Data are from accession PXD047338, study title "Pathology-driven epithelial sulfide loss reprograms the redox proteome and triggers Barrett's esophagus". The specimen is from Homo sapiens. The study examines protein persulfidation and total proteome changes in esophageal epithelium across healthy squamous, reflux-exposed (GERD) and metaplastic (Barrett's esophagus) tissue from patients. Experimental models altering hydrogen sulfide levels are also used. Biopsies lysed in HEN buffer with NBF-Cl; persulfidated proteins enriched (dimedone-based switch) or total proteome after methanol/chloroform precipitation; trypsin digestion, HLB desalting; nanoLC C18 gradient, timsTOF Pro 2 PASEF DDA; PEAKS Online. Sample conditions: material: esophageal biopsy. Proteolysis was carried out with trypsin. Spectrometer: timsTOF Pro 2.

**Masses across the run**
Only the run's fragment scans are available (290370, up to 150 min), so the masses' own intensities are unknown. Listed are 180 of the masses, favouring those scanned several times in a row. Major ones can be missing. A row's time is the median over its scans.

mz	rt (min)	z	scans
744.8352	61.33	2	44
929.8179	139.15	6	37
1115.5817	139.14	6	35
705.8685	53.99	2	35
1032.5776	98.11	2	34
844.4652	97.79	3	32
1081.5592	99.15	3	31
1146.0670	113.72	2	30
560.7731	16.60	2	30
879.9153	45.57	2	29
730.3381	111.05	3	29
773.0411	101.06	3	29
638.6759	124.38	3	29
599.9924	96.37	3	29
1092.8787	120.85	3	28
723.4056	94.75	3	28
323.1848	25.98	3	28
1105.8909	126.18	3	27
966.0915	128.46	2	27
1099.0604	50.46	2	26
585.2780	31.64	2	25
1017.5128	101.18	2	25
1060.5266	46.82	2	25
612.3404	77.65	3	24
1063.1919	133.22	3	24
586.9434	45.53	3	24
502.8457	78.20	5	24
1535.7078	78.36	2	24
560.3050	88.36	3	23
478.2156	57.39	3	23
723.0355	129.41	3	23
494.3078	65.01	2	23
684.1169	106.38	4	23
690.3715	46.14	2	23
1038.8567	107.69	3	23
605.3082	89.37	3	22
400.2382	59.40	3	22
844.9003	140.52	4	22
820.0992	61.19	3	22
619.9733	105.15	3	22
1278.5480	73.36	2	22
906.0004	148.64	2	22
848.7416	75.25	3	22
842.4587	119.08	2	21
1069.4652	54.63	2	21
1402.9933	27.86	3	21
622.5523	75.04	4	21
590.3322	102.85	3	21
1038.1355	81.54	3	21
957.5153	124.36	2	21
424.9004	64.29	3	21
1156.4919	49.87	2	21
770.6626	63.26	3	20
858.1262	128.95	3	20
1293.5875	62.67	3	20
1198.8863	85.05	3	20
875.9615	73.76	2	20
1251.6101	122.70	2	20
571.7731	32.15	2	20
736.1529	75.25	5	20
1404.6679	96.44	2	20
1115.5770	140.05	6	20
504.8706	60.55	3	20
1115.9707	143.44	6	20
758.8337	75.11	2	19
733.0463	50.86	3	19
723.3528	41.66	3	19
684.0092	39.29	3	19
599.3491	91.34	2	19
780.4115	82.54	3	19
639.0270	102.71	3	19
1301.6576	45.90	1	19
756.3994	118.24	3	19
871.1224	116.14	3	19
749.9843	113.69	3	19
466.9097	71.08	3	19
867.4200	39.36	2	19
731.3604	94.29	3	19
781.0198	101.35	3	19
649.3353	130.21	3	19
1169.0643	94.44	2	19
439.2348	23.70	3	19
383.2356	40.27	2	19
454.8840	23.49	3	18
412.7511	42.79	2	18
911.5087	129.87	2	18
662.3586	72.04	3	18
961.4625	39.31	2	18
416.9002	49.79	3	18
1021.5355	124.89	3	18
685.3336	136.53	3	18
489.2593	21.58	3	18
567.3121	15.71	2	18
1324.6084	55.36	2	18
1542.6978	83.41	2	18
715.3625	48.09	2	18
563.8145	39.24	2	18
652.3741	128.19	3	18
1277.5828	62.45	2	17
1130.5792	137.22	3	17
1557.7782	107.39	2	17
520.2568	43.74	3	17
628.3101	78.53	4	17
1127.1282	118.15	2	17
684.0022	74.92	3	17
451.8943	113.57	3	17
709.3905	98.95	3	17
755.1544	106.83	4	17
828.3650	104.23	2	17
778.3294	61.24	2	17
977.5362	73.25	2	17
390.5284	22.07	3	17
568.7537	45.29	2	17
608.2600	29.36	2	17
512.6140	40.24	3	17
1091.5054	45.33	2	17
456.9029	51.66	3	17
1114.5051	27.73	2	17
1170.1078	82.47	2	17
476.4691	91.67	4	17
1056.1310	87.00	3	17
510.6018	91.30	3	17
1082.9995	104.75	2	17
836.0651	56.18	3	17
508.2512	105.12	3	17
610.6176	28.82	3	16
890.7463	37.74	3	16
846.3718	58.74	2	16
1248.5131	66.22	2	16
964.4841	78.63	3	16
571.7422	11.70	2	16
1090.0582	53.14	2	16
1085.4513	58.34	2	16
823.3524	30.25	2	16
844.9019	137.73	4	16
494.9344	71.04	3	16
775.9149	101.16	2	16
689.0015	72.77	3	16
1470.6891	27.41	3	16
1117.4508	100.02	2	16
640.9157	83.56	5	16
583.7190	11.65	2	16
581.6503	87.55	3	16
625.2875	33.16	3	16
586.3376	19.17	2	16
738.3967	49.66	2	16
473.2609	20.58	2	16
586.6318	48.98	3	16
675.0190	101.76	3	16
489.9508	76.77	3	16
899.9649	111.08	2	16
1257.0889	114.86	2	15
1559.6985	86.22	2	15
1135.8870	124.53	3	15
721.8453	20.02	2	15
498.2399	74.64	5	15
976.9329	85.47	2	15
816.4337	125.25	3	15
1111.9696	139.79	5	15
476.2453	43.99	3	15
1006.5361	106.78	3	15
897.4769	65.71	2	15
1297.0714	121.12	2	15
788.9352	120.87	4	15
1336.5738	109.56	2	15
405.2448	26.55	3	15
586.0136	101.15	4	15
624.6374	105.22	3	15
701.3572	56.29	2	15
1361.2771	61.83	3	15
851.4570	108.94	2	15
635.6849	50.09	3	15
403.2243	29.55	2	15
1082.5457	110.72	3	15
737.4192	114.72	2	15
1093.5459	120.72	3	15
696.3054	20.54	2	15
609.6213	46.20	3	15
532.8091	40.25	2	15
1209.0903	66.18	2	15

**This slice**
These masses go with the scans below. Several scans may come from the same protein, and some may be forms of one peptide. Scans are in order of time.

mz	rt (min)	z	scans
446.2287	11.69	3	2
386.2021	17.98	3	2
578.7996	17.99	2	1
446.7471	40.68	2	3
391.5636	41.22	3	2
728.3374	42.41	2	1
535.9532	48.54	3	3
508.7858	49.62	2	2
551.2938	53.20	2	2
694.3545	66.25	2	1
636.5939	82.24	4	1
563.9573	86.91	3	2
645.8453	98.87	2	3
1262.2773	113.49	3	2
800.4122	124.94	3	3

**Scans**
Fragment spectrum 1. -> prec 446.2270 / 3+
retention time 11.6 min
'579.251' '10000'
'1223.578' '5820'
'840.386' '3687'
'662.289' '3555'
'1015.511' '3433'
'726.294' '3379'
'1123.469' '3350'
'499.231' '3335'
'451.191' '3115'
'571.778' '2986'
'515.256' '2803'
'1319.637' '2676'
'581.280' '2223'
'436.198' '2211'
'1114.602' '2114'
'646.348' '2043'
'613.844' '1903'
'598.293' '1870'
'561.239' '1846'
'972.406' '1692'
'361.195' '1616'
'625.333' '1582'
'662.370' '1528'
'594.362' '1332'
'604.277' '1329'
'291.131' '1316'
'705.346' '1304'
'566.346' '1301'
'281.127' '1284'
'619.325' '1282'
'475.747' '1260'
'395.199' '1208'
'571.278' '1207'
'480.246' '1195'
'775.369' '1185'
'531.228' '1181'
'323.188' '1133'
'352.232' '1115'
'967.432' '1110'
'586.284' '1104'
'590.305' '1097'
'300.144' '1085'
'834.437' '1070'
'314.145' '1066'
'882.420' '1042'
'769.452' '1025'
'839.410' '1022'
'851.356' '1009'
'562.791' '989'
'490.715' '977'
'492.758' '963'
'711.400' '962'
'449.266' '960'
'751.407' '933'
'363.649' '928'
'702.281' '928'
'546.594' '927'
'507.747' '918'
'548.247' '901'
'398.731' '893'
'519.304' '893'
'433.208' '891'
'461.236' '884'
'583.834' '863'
What it could be:
1. LKQQLM(ox)QM(ox)ER - 99%
Protein: Protein bicaudal D homolog 2 (BICD2, Q8TD16)
Fragment matches:
'579.251' '10000' "y4"
'1223.578' '5820' "y9"
'840.386' '3687' "?"
'662.289' '3555' "y5-64"
'1015.511' '3433' "b8-18"
'726.294' '3379' "y5"
'1123.469' '3350' "?"
'499.231' '3335' "?"
'451.191' '3115' "y3"
'571.778' '2986' "?"
'515.256' '2803' "y4-64"
'1319.637' '2676' "?"
'581.280' '2223' "?"
'436.198' '2211' "?"
'1114.602' '2114' "?"
'646.348' '2043' "?"
'613.844' '1903' "?"
'598.293' '1870' "?"
'561.239' '1846' "y4-18"
'972.406' '1692' "?"
'361.195' '1616' "?"
'625.333' '1582' "?"
'662.370' '1528' "?"
'594.362' '1332' "b5-17"
'604.277' '1329' "?"
'291.131' '1316' "?"
'705.346' '1304' "?"
'566.346' '1301' "?"
'281.127' '1284' "y4-18(2+)"
'619.325' '1282' "?"
'475.747' '1260' "?"
'395.199' '1208' "?"
'571.278' '1207' "?"
'480.246' '1195' "?"
'775.369' '1185' "y6-64"
'531.228' '1181' "?"
'323.188' '1133' "?"
'352.232' '1115' "b3-18"
'967.432' '1110' "y7"
'586.284' '1104' "?"
'590.305' '1097' "?"
'300.144' '1085' "?"
'834.437' '1070' "?"
'314.145' '1066' "?"
'882.420' '1042' "?"
'769.452' '1025' "?"
'839.410' '1022' "?"
'851.356' '1009' "?"
'562.791' '989' "?"
'490.715' '977' "?"
'492.758' '963' "?"
'711.400' '962' "?"
'449.266' '960' "?"
'751.407' '933' "?"
'363.649' '928' "y5(2+)"
'702.281' '928' "?"
'546.594' '927' "?"
'507.747' '918' "?"
'548.247' '901' "y8(2+)"
'398.731' '893' "?"
'519.304' '893' "?"
'433.208' '891' "?"
'461.236' '884' "?"
'583.834' '863' "?"

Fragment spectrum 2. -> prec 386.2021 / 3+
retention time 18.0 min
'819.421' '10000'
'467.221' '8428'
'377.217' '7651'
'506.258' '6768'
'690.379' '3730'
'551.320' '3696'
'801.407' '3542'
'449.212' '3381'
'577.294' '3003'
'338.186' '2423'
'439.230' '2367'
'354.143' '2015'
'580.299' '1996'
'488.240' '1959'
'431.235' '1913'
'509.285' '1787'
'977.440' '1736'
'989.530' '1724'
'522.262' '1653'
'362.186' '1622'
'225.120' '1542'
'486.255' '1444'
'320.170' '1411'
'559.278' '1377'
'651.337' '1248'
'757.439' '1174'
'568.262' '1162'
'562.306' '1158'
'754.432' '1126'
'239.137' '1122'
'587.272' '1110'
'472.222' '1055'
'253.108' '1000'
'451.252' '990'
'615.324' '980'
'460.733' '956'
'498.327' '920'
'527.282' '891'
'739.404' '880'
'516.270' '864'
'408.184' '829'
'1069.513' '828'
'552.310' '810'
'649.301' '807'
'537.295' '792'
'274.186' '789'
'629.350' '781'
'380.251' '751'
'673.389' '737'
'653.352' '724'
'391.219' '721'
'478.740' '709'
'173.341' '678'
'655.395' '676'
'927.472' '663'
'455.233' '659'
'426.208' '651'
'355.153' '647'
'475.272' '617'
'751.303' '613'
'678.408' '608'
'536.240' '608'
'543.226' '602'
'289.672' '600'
What it could be:
1. LSHELAETTR - 99%
Protein: Protein bicaudal D homolog 2 (BICD2, Q8TD16)
Fragment matches:
'819.421' '10000' "y7"
'467.221' '8428' "b4"
'377.217' '7651' "y3"
'506.258' '6768' "y4"
'690.379' '3730' "y6"
'551.320' '3696' "?"
'801.407' '3542' "y7-18"
'449.212' '3381' "b4-18"
'577.294' '3003' "y5"
'338.186' '2423' "b3"
'439.230' '2367' "a4"
'354.143' '2015' "internal SHE"
'580.299' '1996' "b5"
'488.240' '1959' "y4-18"
'431.235' '1913' "?"
'509.285' '1787' "?"
'977.440' '1736' "?"
'989.530' '1724' "?"
'522.262' '1653' "y9(2+)"
'362.186' '1622' "?"
'225.120' '1542' "?"
'486.255' '1444' "?"
'320.170' '1411' "b3-18"
'559.278' '1377' "y5-18"
'651.337' '1248' "b6"
'757.439' '1174' "?"
'568.262' '1162' "?"
'562.306' '1158' "b5-18"
'754.432' '1126' "?"
'239.137' '1122' "?"
'587.272' '1110' "?"
'472.222' '1055' "?"
'253.108' '1000' "?"
'451.252' '990' "?"
'615.324' '980' "?"
'460.733' '956' "?"
'498.327' '920' "?"
'527.282' '891' "?"
'739.404' '880' "?"
'516.270' '864' "?"
'408.184' '829' "?"
'1069.513' '828' "?"
'552.310' '810' "a5"
'649.301' '807' "?"
'537.295' '792' "?"
'274.186' '789' "?"
'629.350' '781' "?"
'380.251' '751' "?"
'673.389' '737' "?"
'653.352' '724' "?"
'391.219' '721' "?"
'478.740' '709' "y8(2+)"
'173.341' '678' "?"
'655.395' '676' "?"
'927.472' '663' "?"
'455.233' '659' "?"
'426.208' '651' "?"
'355.153' '647' "?"
'475.272' '617' "?"
'751.303' '613' "?"
'678.408' '608' "?"
'536.240' '608' "?"
'543.226' '602' "?"
'289.672' '600' "?"

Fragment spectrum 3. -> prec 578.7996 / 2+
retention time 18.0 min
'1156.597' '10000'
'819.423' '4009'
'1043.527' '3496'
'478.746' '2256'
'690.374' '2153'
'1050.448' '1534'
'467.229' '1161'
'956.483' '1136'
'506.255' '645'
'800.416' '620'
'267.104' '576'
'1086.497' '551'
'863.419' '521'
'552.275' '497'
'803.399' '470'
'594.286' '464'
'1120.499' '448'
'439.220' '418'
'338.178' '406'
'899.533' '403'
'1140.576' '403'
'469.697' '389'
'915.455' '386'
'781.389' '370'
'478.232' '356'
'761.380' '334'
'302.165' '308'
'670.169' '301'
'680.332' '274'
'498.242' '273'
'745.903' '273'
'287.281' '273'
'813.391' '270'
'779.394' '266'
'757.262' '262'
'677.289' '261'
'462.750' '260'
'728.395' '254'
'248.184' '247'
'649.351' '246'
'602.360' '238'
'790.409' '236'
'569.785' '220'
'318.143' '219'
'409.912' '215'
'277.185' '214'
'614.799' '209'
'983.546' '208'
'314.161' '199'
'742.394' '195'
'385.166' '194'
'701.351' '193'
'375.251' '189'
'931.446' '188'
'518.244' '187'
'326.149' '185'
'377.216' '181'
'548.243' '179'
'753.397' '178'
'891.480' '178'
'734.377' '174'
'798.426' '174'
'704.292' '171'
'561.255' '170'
The same neutral mass as scan 2, at another charge and at about the same time. The peaks in common include scan 2's b3, b4, y3, y4, y6, y7 and y8(2+).
What it could be:
1. LSHELAETTR - 99%
Protein: Protein bicaudal D homolog 2 (BICD2, Q8TD16)
Fragment matches:
'1156.597' '10000' "parent"
'819.423' '4009' "y7"
'1043.527' '3496' "y9"
'478.746' '2256' "y8(2+)"
'690.374' '2153' "y6"
'1050.448' '1534' "?"
'467.229' '1161' "b4"
'956.483' '1136' "y8"
'506.255' '645' "y4"
'800.416' '620' "?"
'267.104' '576' "?"
'1086.497' '551' "?"
'863.419' '521' "b8-18"
'552.275' '497' "?"
'803.399' '470' "?"
'594.286' '464' "?"
'1120.499' '448' "?"
'439.220' '418' "?"
'338.178' '406' "b3"
'899.533' '403' "?"
'1140.576' '403' "?"
'469.697' '389' "?"
'915.455' '386' "?"
'781.389' '370' "?"
'478.232' '356' "?"
'761.380' '334' "?"
'302.165' '308' "?"
'670.169' '301' "?"
'680.332' '274' "?"
'498.242' '273' "?"
'745.903' '273' "?"
'287.281' '273' "?"
'813.391' '270' "?"
'779.394' '266' "?"
'757.262' '262' "?"
'677.289' '261' "?"
'462.750' '260' "?"
'728.395' '254' "?"
'248.184' '247' "?"
'649.351' '246' "?"
'602.360' '238' "?"
'790.409' '236' "?"
'569.785' '220' "parent-18(2+)"
'318.143' '219' "?"
'409.912' '215' "?"
'277.185' '214' "?"
'614.799' '209' "?"
'983.546' '208' "?"
'314.161' '199' "?"
'742.394' '195' "?"
'385.166' '194' "?"
'701.351' '193' "?"
'375.251' '189' "?"
'931.446' '188' "?"
'518.244' '187' "?"
'326.149' '185' "?"
'377.216' '181' "y3"
'548.243' '179' "?"
'753.397' '178' "?"
'891.480' '178' "?"
'734.377' '174' "?"
'798.426' '174' "?"
'704.292' '171' "?"
'561.255' '170' "?"

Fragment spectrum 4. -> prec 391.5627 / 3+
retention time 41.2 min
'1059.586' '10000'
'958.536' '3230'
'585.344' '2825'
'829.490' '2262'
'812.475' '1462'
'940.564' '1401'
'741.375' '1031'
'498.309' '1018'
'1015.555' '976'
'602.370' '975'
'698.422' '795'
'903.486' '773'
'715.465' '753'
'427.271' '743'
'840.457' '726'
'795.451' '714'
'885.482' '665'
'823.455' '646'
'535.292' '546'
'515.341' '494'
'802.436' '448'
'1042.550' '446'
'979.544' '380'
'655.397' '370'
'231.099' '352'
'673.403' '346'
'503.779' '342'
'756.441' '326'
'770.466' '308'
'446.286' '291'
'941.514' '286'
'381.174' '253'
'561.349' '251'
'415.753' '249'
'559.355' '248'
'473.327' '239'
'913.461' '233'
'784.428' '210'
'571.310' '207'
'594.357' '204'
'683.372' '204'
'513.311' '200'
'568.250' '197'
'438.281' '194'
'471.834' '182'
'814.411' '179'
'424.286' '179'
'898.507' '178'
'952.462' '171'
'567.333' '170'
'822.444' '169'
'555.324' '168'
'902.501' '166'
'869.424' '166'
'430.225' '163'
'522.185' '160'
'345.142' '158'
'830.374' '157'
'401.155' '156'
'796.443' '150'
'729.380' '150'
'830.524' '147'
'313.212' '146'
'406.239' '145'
What it could be:
1. LTENLSALRR - 99%
Protein: Protein bicaudal D homolog 2 (BICD2, Q8TD16)
Fragment matches:
'1059.586' '10000' "y9"
'958.536' '3230' "y8"
'585.344' '2825' "y5-17"
'829.490' '2262' "y7"
'812.475' '1462' "y7-17"
'940.564' '1401' "?"
'741.375' '1031' "?"
'498.309' '1018' "y4-17"
'1015.555' '976' "?"
'602.370' '975' "y5"
'698.422' '795' "y6-17"
'903.486' '773' "?"
'715.465' '753' "y6"
'427.271' '743' "y3-17"
'840.457' '726' "?"
'795.451' '714' "?"
'885.482' '665' "?"
'823.455' '646' "?"
'535.292' '546' "?"
'515.341' '494' "y4"
'802.436' '448' "?"
'1042.550' '446' "y9-17"
'979.544' '380' "?"
'655.397' '370' "?"
'231.099' '352' "internal TE"
'673.403' '346' "?"
'503.779' '342' "?"
'756.441' '326' "?"
'770.466' '308' "?"
'446.286' '291' "?"
'941.514' '286' "y8-17"
'381.174' '253' "?"
'561.349' '251' "?"
'415.753' '249' "?"
'559.355' '248' "?"
'473.327' '239' "?"
'913.461' '233' "?"
'784.428' '210' "?"
'571.310' '207' "b5"
'594.357' '204' "?"
'683.372' '204' "?"
'513.311' '200' "?"
'568.250' '197' "?"
'438.281' '194' "?"
'471.834' '182' "?"
'814.411' '179' "?"
'424.286' '179' "?"
'898.507' '178' "?"
'952.462' '171' "?"
'567.333' '170' "?"
'822.444' '169' "?"
'555.324' '168' "?"
'902.501' '166' "?"
'869.424' '166' "?"
'430.225' '163' "?"
'522.185' '160' "?"
'345.142' '158' "internal TEN"
'830.374' '157' "?"
'401.155' '156' "?"
'796.443' '150' "?"
'729.380' '150' "b7"
'830.524' '147' "?"
'313.212' '146' "?"
'406.239' '145' "?"

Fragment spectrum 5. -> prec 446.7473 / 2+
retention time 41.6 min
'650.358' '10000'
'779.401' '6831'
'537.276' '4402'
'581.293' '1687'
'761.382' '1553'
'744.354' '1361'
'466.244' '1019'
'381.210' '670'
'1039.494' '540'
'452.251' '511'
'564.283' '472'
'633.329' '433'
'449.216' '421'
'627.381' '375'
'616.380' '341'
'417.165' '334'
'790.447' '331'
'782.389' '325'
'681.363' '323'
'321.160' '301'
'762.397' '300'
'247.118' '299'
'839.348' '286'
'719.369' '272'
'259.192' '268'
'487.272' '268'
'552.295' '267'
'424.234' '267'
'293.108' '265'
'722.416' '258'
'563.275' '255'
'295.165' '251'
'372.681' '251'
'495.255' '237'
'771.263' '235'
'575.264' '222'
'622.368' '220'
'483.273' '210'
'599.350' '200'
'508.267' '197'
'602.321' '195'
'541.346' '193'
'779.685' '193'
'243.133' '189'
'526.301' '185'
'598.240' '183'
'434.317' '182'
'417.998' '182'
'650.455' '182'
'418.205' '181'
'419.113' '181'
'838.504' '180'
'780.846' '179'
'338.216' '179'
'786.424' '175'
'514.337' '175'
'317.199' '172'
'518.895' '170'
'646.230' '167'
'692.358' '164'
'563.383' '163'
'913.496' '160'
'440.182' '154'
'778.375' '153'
What it could be:
1. LELAQYR - 90%
Protein: ATP synthase F(1) complex subunit alpha, mitochondrial (ATP5F1A, P25705)
Fragment matches:
'650.358' '10000' "y5"
'779.401' '6831' "y6"
'537.276' '4402' "y4"
'581.293' '1687' "?"
'761.382' '1553' "?"
'744.354' '1361' "?"
'466.244' '1019' "y3"
'381.210' '670' "?"
'1039.494' '540' "?"
'452.251' '511' "?"
'564.283' '472' "?"
'633.329' '433' "y5-17"
'449.216' '421' "y3-17"
'627.381' '375' "?"
'616.380' '341' "?"
'417.165' '334' "?"
'790.447' '331' "?"
'782.389' '325' "?"
'681.363' '323' "?"
'321.160' '301' "?"
'762.397' '300' "?"
'247.118' '299' "?"
'839.348' '286' "?"
'719.369' '272' "?"
'259.192' '268' "?"
'487.272' '268' "?"
'552.295' '267' "?"
'424.234' '267' "?"
'293.108' '265' "?"
'722.416' '258' "?"
'563.275' '255' "?"
'295.165' '251' "?"
'372.681' '251' "?"
'495.255' '237' "?"
'771.263' '235' "?"
'575.264' '222' "?"
'622.368' '220' "?"
'483.273' '210' "?"
'599.350' '200' "?"
'508.267' '197' "?"
'602.321' '195' "?"
'541.346' '193' "?"
'779.685' '193' "?"
'243.133' '189' "b2"
'526.301' '185' "?"
'598.240' '183' "?"
'434.317' '182' "?"
'417.998' '182' "?"
'650.455' '182' "?"
'418.205' '181' "?"
'419.113' '181' "?"
'838.504' '180' "?"
'780.846' '179' "?"
'338.216' '179' "?"
'786.424' '175' "?"
'514.337' '175' "?"
'317.199' '172' "?"
'518.895' '170' "?"
'646.230' '167' "?"
'692.358' '164' "?"
'563.383' '163' "?"
'913.496' '160' "?"
'440.182' '154' "?"
'778.375' '153' "?"
Probably mixed in: FYEAFSK (2+, m/z 446.22): y3 (381.21) | b3 (440.18) | y4 (452.25) | y5 (581.29) | y6 (744.35)

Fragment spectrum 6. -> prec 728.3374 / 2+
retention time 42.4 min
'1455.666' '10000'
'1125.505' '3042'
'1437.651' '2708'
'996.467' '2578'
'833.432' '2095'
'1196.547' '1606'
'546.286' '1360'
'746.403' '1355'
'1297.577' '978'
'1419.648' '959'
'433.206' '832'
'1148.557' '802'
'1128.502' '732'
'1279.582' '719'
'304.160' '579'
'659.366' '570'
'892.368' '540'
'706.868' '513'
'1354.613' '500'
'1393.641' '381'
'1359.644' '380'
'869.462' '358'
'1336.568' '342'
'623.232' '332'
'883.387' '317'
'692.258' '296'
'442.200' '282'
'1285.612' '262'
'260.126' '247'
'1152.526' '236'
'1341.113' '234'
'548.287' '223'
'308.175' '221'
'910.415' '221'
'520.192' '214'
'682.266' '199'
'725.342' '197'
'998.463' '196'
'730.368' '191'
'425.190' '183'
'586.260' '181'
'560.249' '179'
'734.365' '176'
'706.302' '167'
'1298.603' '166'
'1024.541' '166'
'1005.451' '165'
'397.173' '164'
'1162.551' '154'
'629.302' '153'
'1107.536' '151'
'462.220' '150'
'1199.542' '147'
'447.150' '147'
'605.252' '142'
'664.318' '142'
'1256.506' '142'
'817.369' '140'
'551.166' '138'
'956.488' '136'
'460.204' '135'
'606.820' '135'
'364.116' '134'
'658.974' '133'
What it could be:
1. TGTAEM(diox)SSILEER - 90%
Protein: ATP synthase F(1) complex subunit alpha, mitochondrial (ATP5F1A, P25705)
Fragment matches:
'1455.666' '10000' "parent"
'1125.505' '3042' "y9"
'1437.651' '2708' "?"
'996.467' '2578' "y8"
'833.432' '2095' "y7"
'1196.547' '1606' "y10"
'546.286' '1360' "y4"
'746.403' '1355' "y6"
'1297.577' '978' "y11"
'1419.648' '959' "?"
'433.206' '832' "y3"
'1148.557' '802' "?"
'1128.502' '732' "?"
'1279.582' '719' "y11-18"
'304.160' '579' "y2"
'659.366' '570' "y5"
'892.368' '540' "b9-18"
'706.868' '513' "?"
'1354.613' '500' "y12"
'1393.641' '381' "?"
'1359.644' '380' "?"
'869.462' '358' "?"
'1336.568' '342' "?"
'623.232' '332' "b6"
'883.387' '317' "?"
'692.258' '296' "b7-18"
'442.200' '282' "b5-18"
'1285.612' '262' "?"
'260.126' '247' "b3"
'1152.526' '236' "?"
'1341.113' '234' "?"
'548.287' '223' "?"
'308.175' '221' "?"
'910.415' '221' "?"
'520.192' '214' "?"
'682.266' '199' "?"
'725.342' '197' "?"
'998.463' '196' "?"
'730.368' '191' "?"
'425.190' '183' "?"
'586.260' '181' "?"
'560.249' '179' "?"
'734.365' '176' "?"
'706.302' '167' "?"
'1298.603' '166' "?"
'1024.541' '166' "?"
'1005.451' '165' "b10-18"
'397.173' '164' "?"
'1162.551' '154' "?"
'629.302' '153' "?"
'1107.536' '151' "?"
'462.220' '150' "?"
'1199.542' '147' "?"
'447.150' '147' "?"
'605.252' '142' "?"
'664.318' '142' "?"
'1256.506' '142' "?"
'817.369' '140' "?"
'551.166' '138' "?"
'956.488' '136' "?"
'460.204' '135' "b5"
'606.820' '135' "?"
'364.116' '134' "internal AEM(diox)"
'658.974' '133' "?"

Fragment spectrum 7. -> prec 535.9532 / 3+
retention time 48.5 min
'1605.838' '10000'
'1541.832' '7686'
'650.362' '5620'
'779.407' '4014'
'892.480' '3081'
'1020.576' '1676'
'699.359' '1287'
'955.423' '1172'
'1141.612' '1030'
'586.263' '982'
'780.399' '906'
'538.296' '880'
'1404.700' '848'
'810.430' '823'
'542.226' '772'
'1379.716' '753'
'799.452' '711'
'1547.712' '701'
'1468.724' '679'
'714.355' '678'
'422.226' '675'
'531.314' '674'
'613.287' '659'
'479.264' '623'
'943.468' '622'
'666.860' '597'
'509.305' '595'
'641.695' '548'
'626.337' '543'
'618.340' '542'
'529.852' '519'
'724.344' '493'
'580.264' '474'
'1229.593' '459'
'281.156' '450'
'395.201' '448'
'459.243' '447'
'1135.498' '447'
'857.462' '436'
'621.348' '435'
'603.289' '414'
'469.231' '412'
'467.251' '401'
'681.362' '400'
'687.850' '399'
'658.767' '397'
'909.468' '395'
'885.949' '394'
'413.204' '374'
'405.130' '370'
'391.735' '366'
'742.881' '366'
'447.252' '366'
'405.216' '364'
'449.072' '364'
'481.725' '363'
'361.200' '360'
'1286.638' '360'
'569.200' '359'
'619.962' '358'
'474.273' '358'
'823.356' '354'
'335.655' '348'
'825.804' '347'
What it could be: unassigned

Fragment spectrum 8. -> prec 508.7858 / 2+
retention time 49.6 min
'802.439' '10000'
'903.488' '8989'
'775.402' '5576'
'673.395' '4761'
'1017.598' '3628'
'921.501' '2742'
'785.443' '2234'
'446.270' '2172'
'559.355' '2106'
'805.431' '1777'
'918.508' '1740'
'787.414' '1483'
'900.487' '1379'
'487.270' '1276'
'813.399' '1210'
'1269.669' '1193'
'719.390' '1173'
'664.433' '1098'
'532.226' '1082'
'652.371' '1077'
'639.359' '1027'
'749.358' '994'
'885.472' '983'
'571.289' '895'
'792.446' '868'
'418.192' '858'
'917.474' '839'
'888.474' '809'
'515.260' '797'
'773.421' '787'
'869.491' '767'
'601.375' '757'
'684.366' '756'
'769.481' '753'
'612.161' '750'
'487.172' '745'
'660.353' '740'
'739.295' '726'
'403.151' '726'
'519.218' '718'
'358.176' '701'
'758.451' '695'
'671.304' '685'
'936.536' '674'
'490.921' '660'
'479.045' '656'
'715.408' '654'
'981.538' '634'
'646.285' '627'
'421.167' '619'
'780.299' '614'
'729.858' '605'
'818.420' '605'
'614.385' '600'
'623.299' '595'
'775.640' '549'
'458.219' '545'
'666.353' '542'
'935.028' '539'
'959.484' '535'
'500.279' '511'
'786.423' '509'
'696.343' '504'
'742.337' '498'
Compared with scan 4, this peptide measures about 156.11 Da lighter. Moved by the same mass: that scan's y5 to 446.27 (y4 here), y6 to 559.36 (y5 here), y7 to 673.40 (y6 here), y8 to 802.44 (y7 here), y9 to 903.49 (y8 here).
What it could be:
1. LTENLSALR - 99%
Protein: Protein bicaudal D homolog 2 (BICD2, Q8TD16)
Fragment matches:
'802.439' '10000' "y7"
'903.488' '8989' "y8"
'775.402' '5576' "?"
'673.395' '4761' "y6"
'1017.598' '3628' "?"
'921.501' '2742' "?"
'785.443' '2234' "?"
'446.270' '2172' "y4"
'559.355' '2106' "y5"
'805.431' '1777' "?"
'918.508' '1740' "?"
'787.414' '1483' "?"
'900.487' '1379' "?"
'487.270' '1276' "?"
'813.399' '1210' "?"
'1269.669' '1193' "?"
'719.390' '1173' "?"
'664.433' '1098' "?"
'532.226' '1082' "?"
'652.371' '1077' "?"
'639.359' '1027' "?"
'749.358' '994' "?"
'885.472' '983' "y8-18"
'571.289' '895' "?"
'792.446' '868' "?"
'418.192' '858' "?"
'917.474' '839' "?"
'888.474' '809' "?"
'515.260' '797' "?"
'773.421' '787' "?"
'869.491' '767' "?"
'601.375' '757' "?"
'684.366' '756' "?"
'769.481' '753' "?"
'612.161' '750' "?"
'487.172' '745' "?"
'660.353' '740' "?"
'739.295' '726' "?"
'403.151' '726' "?"
'519.218' '718' "?"
'358.176' '701' "?"
'758.451' '695' "?"
'671.304' '685' "?"
'936.536' '674' "?"
'490.921' '660' "?"
'479.045' '656' "?"
'715.408' '654' "?"
'981.538' '634' "?"
'646.285' '627' "?"
'421.167' '619' "?"
'780.299' '614' "?"
'729.858' '605' "?"
'818.420' '605' "?"
'614.385' '600' "?"
'623.299' '595' "?"
'775.640' '549' "?"
'458.219' '545' "b4"
'666.353' '542' "?"
'935.028' '539' "?"
'959.484' '535' "?"
'500.279' '511' "parent-17(2+)"
'786.423' '509' "?"
'696.343' '504' "?"
'742.337' '498' "?"

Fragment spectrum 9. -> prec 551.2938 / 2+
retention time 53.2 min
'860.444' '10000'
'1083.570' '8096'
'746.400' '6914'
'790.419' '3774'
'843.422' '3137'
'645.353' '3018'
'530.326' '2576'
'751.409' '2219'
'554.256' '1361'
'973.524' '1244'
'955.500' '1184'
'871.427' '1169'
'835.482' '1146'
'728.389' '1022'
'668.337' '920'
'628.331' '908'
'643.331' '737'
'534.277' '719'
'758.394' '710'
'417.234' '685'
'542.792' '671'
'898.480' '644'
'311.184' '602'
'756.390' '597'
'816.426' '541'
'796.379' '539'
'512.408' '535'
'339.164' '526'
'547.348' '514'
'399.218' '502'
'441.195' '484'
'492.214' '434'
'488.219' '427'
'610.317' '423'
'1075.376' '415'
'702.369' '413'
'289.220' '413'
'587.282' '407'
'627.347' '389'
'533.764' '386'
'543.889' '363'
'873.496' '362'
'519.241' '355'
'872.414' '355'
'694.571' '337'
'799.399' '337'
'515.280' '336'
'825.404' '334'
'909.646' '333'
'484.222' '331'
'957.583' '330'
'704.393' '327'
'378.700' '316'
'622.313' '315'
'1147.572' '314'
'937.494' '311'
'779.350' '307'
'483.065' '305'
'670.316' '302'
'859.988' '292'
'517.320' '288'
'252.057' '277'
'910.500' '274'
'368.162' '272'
What it could be:
1. QLNTDLELR - 90%
Protein: Early endosome antigen 1 (EEA1, Q15075)
Fragment matches:
'860.444' '10000' "y7"
'1083.570' '8096' "?"
'746.400' '6914' "y6"
'790.419' '3774' "?"
'843.422' '3137' "y7-17"
'645.353' '3018' "y5"
'530.326' '2576' "y4"
'751.409' '2219' "?"
'554.256' '1361' "b5-18"
'973.524' '1244' "y8"
'955.500' '1184' "?"
'871.427' '1169' "?"
'835.482' '1146' "?"
'728.389' '1022' "y6-18"
'668.337' '920' "?"
'628.331' '908' "y5-17"
'643.331' '737' "?"
'534.277' '719' "?"
'758.394' '710' "?"
'417.234' '685' "?"
'542.792' '671' "?"
'898.480' '644' "?"
'311.184' '602' "?"
'756.390' '597' "?"
'816.426' '541' "?"
'796.379' '539' "b7-18"
'512.408' '535' "?"
'339.164' '526' "b3-17"
'547.348' '514' "?"
'399.218' '502' "?"
'441.195' '484' "?"
'492.214' '434' "?"
'488.219' '427' "?"
'610.317' '423' "?"
'1075.376' '415' "?"
'702.369' '413' "?"
'289.220' '413' "?"
'587.282' '407' "?"
'627.347' '389' "y5-18"
'533.764' '386' "?"
'543.889' '363' "?"
'873.496' '362' "?"
'519.241' '355' "?"
'872.414' '355' "?"
'694.571' '337' "?"
'799.399' '337' "?"
'515.280' '336' "?"
'825.404' '334' "?"
'909.646' '333' "?"
'484.222' '331' "?"
'957.583' '330' "?"
'704.393' '327' "?"
'378.700' '316' "?"
'622.313' '315' "?"
'1147.572' '314' "?"
'937.494' '311' "?"
'779.350' '307' "?"
'483.065' '305' "?"
'670.316' '302' "?"
'859.988' '292' "?"
'517.320' '288' "?"
'252.057' '277' "?"
'910.500' '274' "?"
'368.162' '272' "?"

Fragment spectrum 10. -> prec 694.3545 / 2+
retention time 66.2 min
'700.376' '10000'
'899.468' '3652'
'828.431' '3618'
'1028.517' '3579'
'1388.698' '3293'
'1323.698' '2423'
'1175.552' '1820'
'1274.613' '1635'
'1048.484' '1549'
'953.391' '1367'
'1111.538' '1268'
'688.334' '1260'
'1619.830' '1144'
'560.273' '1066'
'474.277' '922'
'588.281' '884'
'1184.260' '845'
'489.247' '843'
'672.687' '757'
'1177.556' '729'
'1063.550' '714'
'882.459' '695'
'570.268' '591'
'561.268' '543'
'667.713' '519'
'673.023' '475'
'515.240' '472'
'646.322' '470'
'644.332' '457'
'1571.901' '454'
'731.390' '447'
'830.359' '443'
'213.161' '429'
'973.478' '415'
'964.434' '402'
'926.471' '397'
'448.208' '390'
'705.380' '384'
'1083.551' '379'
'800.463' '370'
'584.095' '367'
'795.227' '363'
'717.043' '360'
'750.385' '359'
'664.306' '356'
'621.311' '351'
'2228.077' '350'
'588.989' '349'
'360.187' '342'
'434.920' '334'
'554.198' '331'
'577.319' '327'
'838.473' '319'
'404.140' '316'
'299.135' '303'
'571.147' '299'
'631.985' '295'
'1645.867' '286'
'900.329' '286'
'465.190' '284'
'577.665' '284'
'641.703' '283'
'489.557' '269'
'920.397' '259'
What it could be:
1. LVM(ox)EAQPEWLR - 99%
Protein: Protein bicaudal D homolog 2 (BICD2, Q8TD16)
Fragment matches:
'700.376' '10000' "y5"
'899.468' '3652' "y7"
'828.431' '3618' "y6"
'1028.517' '3579' "y8"
'1388.698' '3293' "?"
'1323.698' '2423' "?"
'1175.552' '1820' "y9"
'1274.613' '1635' "y10"
'1048.484' '1549' "?"
'953.391' '1367' "?"
'1111.538' '1268' "?"
'688.334' '1260' "b6"
'1619.830' '1144' "?"
'560.273' '1066' "b5"
'474.277' '922' "y3"
'588.281' '884' "y9(2+)"
'1184.260' '845' "?"
'489.247' '843' "b4"
'672.687' '757' "?"
'1177.556' '729' "?"
'1063.550' '714' "?"
'882.459' '695' "y7-17"
'570.268' '591' "?"
'561.268' '543' "?"
'667.713' '519' "?"
'673.023' '475' "?"
'515.240' '472' "?"
'646.322' '470' "?"
'644.332' '457' "?"
'1571.901' '454' "?"
'731.390' '447' "?"
'830.359' '443' "?"
'213.161' '429' "b2"
'973.478' '415' "?"
'964.434' '402' "?"
'926.471' '397' "?"
'448.208' '390' "?"
'705.380' '384' "?"
'1083.551' '379' "?"
'800.463' '370' "?"
'584.095' '367' "?"
'795.227' '363' "?"
'717.043' '360' "?"
'750.385' '359' "?"
'664.306' '356' "?"
'621.311' '351' "?"
'2228.077' '350' "?"
'588.989' '349' "?"
'360.187' '342' "?"
'434.920' '334' "?"
'554.198' '331' "?"
'577.319' '327' "?"
'838.473' '319' "?"
'404.140' '316' "?"
'299.135' '303' "?"
'571.147' '299' "?"
'631.985' '295' "?"
'1645.867' '286' "?"
'900.329' '286' "?"
'465.190' '284' "?"
'577.665' '284' "?"
'641.703' '283' "?"
'489.557' '269' "?"
'920.397' '259' "?"

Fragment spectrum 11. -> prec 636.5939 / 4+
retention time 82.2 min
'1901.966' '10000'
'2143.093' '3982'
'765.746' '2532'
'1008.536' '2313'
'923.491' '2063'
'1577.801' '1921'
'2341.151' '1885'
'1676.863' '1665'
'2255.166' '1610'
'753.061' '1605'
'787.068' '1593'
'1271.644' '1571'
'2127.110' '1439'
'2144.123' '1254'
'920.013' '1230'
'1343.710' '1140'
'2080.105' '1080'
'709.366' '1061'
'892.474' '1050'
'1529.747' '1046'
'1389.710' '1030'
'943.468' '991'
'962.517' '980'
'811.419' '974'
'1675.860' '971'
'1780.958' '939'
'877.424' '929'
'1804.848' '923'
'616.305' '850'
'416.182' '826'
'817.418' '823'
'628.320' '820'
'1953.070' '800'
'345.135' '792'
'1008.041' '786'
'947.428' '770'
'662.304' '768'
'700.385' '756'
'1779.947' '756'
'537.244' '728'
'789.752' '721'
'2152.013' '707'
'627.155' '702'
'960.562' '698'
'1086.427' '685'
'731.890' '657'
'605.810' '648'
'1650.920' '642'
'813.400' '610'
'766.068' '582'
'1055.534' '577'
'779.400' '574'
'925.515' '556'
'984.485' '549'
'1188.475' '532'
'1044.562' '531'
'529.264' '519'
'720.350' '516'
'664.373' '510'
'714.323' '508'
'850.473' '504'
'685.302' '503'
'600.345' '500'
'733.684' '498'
What it could be:
1. IASQELGPAVDKDKEALM(ox)EEILK - 90%
Protein: Protein bicaudal D homolog 2 (BICD2, Q8TD16)
Fragment matches:
'1901.966' '10000' "y17"
'2143.093' '3982' "?"
'765.746' '2532' "?"
'1008.536' '2313' "?"
'923.491' '2063' "?"
'1577.801' '1921' "y13"
'2341.151' '1885' "y21-18"
'1676.863' '1665' "y14"
'2255.166' '1610' "y20-17"
'753.061' '1605' "?"
'787.068' '1593' "y21(3+)"
'1271.644' '1571' "?"
'2127.110' '1439' "y19-17"
'2144.123' '1254' "y19"
'920.013' '1230' "?"
'1343.710' '1140' "?"
'2080.105' '1080' "y19-64"
'709.366' '1061' "?"
'892.474' '1050' "?"
'1529.747' '1046' "?"
'1389.710' '1030' "?"
'943.468' '991' "?"
'962.517' '980' "y8"
'811.419' '974' "?"
'1675.860' '971' "?"
'1780.958' '939' "y16-64"
'877.424' '929' "?"
'1804.848' '923' "?"
'616.305' '850' "?"
'416.182' '826' "?"
'817.418' '823' "?"
'628.320' '820' "?"
'1953.070' '800' "?"
'345.135' '792' "?"
'1008.041' '786' "y18(2+)"
'947.428' '770' "?"
'662.304' '768' "?"
'700.385' '756' "?"
'1779.947' '756' "?"
'537.244' '728' "?"
'789.752' '721' "?"
'2152.013' '707' "?"
'627.155' '702' "?"
'960.562' '698' "?"
'1086.427' '685' "?"
'731.890' '657' "y12(2+)"
'605.810' '648' "?"
'1650.920' '642' "?"
'813.400' '610' "?"
'766.068' '582' "?"
'1055.534' '577' "?"
'779.400' '574' "b8-17"
'925.515' '556' "?"
'984.485' '549' "?"
'1188.475' '532' "?"
'1044.562' '531' "?"
'529.264' '519' "b5"
'720.350' '516' "?"
'664.373' '510' "?"
'714.323' '508' "?"
'850.473' '504' "?"
'685.302' '503' "?"
'600.345' '500' "?"
'733.684' '498' "?"

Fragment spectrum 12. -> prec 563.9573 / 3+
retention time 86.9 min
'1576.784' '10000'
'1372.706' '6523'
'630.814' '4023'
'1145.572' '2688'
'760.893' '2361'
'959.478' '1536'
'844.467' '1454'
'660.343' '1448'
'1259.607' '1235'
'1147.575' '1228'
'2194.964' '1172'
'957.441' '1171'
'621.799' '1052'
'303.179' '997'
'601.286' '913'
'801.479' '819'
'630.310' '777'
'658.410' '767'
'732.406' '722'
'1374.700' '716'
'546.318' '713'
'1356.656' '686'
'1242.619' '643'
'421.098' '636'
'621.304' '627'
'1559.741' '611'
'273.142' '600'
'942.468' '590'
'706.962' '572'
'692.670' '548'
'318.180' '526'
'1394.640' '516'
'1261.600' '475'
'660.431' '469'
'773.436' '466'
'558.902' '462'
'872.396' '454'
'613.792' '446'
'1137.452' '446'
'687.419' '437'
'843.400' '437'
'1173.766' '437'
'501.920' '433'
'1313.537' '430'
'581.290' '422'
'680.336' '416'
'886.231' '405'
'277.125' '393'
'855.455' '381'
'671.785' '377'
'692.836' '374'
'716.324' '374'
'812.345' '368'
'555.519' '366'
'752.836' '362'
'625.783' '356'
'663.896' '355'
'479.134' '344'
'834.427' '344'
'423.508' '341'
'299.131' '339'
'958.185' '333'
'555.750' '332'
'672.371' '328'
What it could be:
1. LGFINWDAINKDQR - 99%
Protein: a variant or close relative of Dermokine (DMKN, Q6E0U4)
Fragment matches:
'1576.784' '10000' "y13"
'1372.706' '6523' "y11"
'630.814' '4023' "?"
'1145.572' '2688' "y9"
'760.893' '2361' "?"
'959.478' '1536' "y8"
'844.467' '1454' "y7"
'660.343' '1448' "y5"
'1259.607' '1235' "y10"
'1147.575' '1228' "?"
'2194.964' '1172' "?"
'957.441' '1171' "?"
'621.799' '1052' "y10-17(2+)"
'303.179' '997' "y2"
'601.286' '913' "?"
'801.479' '819' "?"
'630.310' '777' "y10(2+)"
'658.410' '767' "?"
'732.406' '722' "?"
'1374.700' '716' "?"
'546.318' '713' "?"
'1356.656' '686' "?"
'1242.619' '643' "?"
'421.098' '636' "?"
'621.304' '627' "y10-18(2+)"
'1559.741' '611' "y13-17"
'273.142' '600' "?"
'942.468' '590' "y8-17"
'706.962' '572' "?"
'692.670' '548' "?"
'318.180' '526' "b3"
'1394.640' '516' "?"
'1261.600' '475' "?"
'660.431' '469' "?"
'773.436' '466' "y6"
'558.902' '462' "?"
'872.396' '454' "?"
'613.792' '446' "?"
'1137.452' '446' "?"
'687.419' '437' "?"
'843.400' '437' "?"
'1173.766' '437' "?"
'501.920' '433' "?"
'1313.537' '430' "?"
'581.290' '422' "?"
'680.336' '416' "?"
'886.231' '405' "?"
'277.125' '393' "?"
'855.455' '381' "?"
'671.785' '377' "?"
'692.836' '374' "?"
'716.324' '374' "?"
'812.345' '368' "?"
'555.519' '366' "?"
'752.836' '362' "?"
'625.783' '356' "?"
'663.896' '355' "?"
'479.134' '344' "?"
'834.427' '344' "?"
'423.508' '341' "?"
'299.131' '339' "?"
'958.185' '333' "?"
'555.750' '332' "?"
'672.371' '328' "?"

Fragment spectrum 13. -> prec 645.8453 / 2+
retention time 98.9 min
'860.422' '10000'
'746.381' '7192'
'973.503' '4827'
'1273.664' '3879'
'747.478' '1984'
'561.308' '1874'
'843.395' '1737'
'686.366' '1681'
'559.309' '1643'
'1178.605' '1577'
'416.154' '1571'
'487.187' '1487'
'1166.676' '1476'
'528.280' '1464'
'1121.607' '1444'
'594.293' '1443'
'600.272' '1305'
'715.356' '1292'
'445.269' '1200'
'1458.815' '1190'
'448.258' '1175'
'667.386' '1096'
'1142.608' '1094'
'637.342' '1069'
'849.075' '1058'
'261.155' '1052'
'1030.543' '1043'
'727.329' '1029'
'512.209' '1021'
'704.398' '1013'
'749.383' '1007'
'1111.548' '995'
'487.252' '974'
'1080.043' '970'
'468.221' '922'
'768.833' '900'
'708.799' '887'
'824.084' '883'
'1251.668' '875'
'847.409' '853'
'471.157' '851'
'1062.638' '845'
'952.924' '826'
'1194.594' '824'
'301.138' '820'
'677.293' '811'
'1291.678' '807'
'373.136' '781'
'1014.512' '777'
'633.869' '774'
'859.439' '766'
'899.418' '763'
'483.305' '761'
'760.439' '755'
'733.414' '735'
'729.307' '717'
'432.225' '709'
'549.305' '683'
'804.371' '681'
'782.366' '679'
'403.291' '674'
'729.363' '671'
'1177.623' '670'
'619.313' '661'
Against scan 12, this peptide measures about 399.17 Da lighter. Moved by the same mass: scan 12's y9 to 746.38 (y6 here), y10 to 860.42 (y7 here), y13 to 1177.62 (y10 here).
What it could be:
1. LGFINWDAINK - 99%
Protein: Dermokine (DMKN, Q6E0U4)
Fragment matches:
'860.422' '10000' "y7"
'746.381' '7192' "y6"
'973.503' '4827' "y8"
'1273.664' '3879' "?"
'747.478' '1984' "?"
'561.308' '1874' "?"
'843.395' '1737' "y7-17"
'686.366' '1681' "?"
'559.309' '1643' "?"
'1178.605' '1577' "?"
'416.154' '1571' "internal NWD"
'487.187' '1487' "?"
'1166.676' '1476' "?"
'528.280' '1464' "b5-17"
'1121.607' '1444' "?"
'594.293' '1443' "?"
'600.272' '1305' "?"
'715.356' '1292' "?"
'445.269' '1200' "y4"
'1458.815' '1190' "?"
'448.258' '1175' "?"
'667.386' '1096' "?"
'1142.608' '1094' "?"
'637.342' '1069' "parent-17(2+)"
'849.075' '1058' "?"
'261.155' '1052' "y2"
'1030.543' '1043' "b9"
'727.329' '1029' "?"
'512.209' '1021' "?"
'704.398' '1013' "?"
'749.383' '1007' "?"
'1111.548' '995' "?"
'487.252' '974' "y8(2+)"
'1080.043' '970' "?"
'468.221' '922' "?"
'768.833' '900' "?"
'708.799' '887' "?"
'824.084' '883' "?"
'1251.668' '875' "?"
'847.409' '853' "?"
'471.157' '851' "?"
'1062.638' '845' "?"
'952.924' '826' "?"
'1194.594' '824' "?"
'301.138' '820' "?"
'677.293' '811' "?"
'1291.678' '807' "?"
'373.136' '781' "?"
'1014.512' '777' "?"
'633.869' '774' "?"
'859.439' '766' "?"
'899.418' '763' "?"
'483.305' '761' "?"
'760.439' '755' "?"
'733.414' '735' "?"
'729.307' '717' "?"
'432.225' '709' "internal GFIN"
'549.305' '683' "?"
'804.371' '681' "?"
'782.366' '679' "?"
'403.291' '674' "?"
'729.363' '671' "y6-17"
'1177.623' '670' "y10"
'619.313' '661' "?"

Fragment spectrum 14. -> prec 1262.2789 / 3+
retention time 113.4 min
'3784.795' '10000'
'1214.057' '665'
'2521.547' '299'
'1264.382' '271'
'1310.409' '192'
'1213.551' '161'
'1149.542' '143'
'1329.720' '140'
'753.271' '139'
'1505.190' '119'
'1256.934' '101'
What it could be:
1. NVQAEEM(ox)VEFSSGLKGM(ox)SLNLEPDNVGVVVFGNDK - 60%
Protein: ATP synthase F(1) complex subunit alpha, mitochondrial (ATP5F1A, P25705), if the peptide is right
Fragment matches:
'3784.795' '10000' "parent"
'1214.057' '665' "?"
'2521.547' '299' "?"
'1264.382' '271' "?"
'1310.409' '192' "?"
'1213.551' '161' "b22(2+)"
'1149.542' '143' "?"
'1329.720' '140' "?"
'753.271' '139' "?"
'1505.190' '119' "?"
'1256.934' '101' "?"

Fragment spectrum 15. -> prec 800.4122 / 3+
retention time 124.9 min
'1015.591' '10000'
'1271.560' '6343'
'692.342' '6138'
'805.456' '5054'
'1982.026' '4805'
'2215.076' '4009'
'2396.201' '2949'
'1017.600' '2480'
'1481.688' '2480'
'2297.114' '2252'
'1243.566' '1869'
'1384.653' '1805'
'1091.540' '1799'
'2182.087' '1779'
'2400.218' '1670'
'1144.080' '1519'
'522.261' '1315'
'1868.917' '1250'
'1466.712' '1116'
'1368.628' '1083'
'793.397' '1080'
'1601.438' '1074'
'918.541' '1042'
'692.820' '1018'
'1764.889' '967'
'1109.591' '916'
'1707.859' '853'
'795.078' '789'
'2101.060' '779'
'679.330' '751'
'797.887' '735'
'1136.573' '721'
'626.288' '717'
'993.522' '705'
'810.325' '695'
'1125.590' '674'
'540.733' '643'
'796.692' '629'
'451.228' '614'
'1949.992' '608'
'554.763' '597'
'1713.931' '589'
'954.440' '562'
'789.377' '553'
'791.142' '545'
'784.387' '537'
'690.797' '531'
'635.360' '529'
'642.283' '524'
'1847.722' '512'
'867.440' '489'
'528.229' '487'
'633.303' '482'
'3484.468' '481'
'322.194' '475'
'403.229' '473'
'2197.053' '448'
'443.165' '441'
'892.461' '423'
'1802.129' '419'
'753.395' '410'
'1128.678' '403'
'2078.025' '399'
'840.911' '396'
What it could be:
1. IANDNSLNHEYLPILGLAEFR - 99%
Protein: Aspartate aminotransferase, cytoplasmic (GOT1, P17174)
Fragment matches:
'1015.591' '10000' "y9"
'1271.560' '6343' "b11"
'692.342' '6138' "?"
'805.456' '5054' "y7"
'1982.026' '4805' "?"
'2215.076' '4009' "y19"
'2396.201' '2949' "?"
'1017.600' '2480' "?"
'1481.688' '2480' "b13"
'2297.114' '2252' "?"
'1243.566' '1869' "a11"
'1384.653' '1805' "b12"
'1091.540' '1799' "?"
'2182.087' '1779' "?"
'2400.218' '1670' "?"
'1144.080' '1519' "?"
'522.261' '1315' "y4"
'1868.917' '1250' "?"
'1466.712' '1116' "?"
'1368.628' '1083' "?"
'793.397' '1080' "?"
'1601.438' '1074' "?"
'918.541' '1042' "y8"
'692.820' '1018' "b12(2+)"
'1764.889' '967' "b16"
'1109.591' '916' "?"
'1707.859' '853' "b15"
'795.078' '789' "?"
'2101.060' '779' "y18"
'679.330' '751' "?"
'797.887' '735' "b14(2+)"
'1136.573' '721' "?"
'626.288' '717' "?"
'993.522' '705' "y17(2+)"
'810.325' '695' "?"
'1125.590' '674' "?"
'540.733' '643' "?"
'796.692' '629' "?"
'451.228' '614' "y3"
'1949.992' '608' "?"
'554.763' '597' "b10(2+)"
'1713.931' '589' "?"
'954.440' '562' "?"
'789.377' '553' "b14-17(2+)"
'791.142' '545' "?"
'784.387' '537' "?"
'690.797' '531' "?"
'635.360' '529' "y5"
'642.283' '524' "?"
'1847.722' '512' "?"
'867.440' '489' "?"
'528.229' '487' "?"
'633.303' '482' "?"
'3484.468' '481' "?"
'322.194' '475' "?"
'403.229' '473' "y7(2+)"
'2197.053' '448' "?"
'443.165' '441' "?"
'892.461' '423' "?"
'1802.129' '419' "?"
'753.395' '410' "?"
'1128.678' '403' "y10"
'2078.025' '399' "b19"
'840.911' '396' "?"

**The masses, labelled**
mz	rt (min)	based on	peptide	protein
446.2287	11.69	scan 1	LKQQLM(ox)QM(ox)ER	BICD2
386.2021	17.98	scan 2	LSHELAETTR	BICD2
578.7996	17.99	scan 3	LSHELAETTR	BICD2
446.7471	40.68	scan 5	LELAQYR	ATP5F1A
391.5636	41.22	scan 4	LTENLSALRR	BICD2
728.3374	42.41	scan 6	TGTAEM(diox)SSILEER	ATP5F1A
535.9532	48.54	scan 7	not assigned	-
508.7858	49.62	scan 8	LTENLSALR	BICD2
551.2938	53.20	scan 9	QLNTDLELR	EEA1
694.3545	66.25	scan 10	LVM(ox)EAQPEWLR	BICD2
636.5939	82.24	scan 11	IASQELGPAVDKDKEALM(ox)EEILK	BICD2
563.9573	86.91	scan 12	LGFINWDAINKDQR	a variant or close relative of DMKN
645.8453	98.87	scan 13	LGFINWDAINK	DMKN
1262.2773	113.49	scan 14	NVQAEEM(ox)VEFSSGLKGM(ox)SLNLEPDNVGVVVFGNDK (uncertain)	ATP5F1A, if the peptide is right
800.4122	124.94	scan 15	IANDNSLNHEYLPILGLAEFR	GOT1

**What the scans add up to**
- Scans 1, 2, 3, 4, 8, 10 and 11: 6 peptides of Protein bicaudal D homolog 2 (BICD2, Q8TD16). These scans cover residues 13-23, 29-38, 348-357, 390-399 and 656-678 of its 824 residues.
- Scans 5 and 6: 2 peptides of ATP synthase F(1) complex subunit alpha, mitochondrial (ATP5F1A, P25705). These scans cover residues 46-58 and 435-441 of its 553 residues. Scan 14 may belong here too.
- Scans 12 and 13: 2 peptides of Dermokine (DMKN, Q6E0U4) or of its close relatives.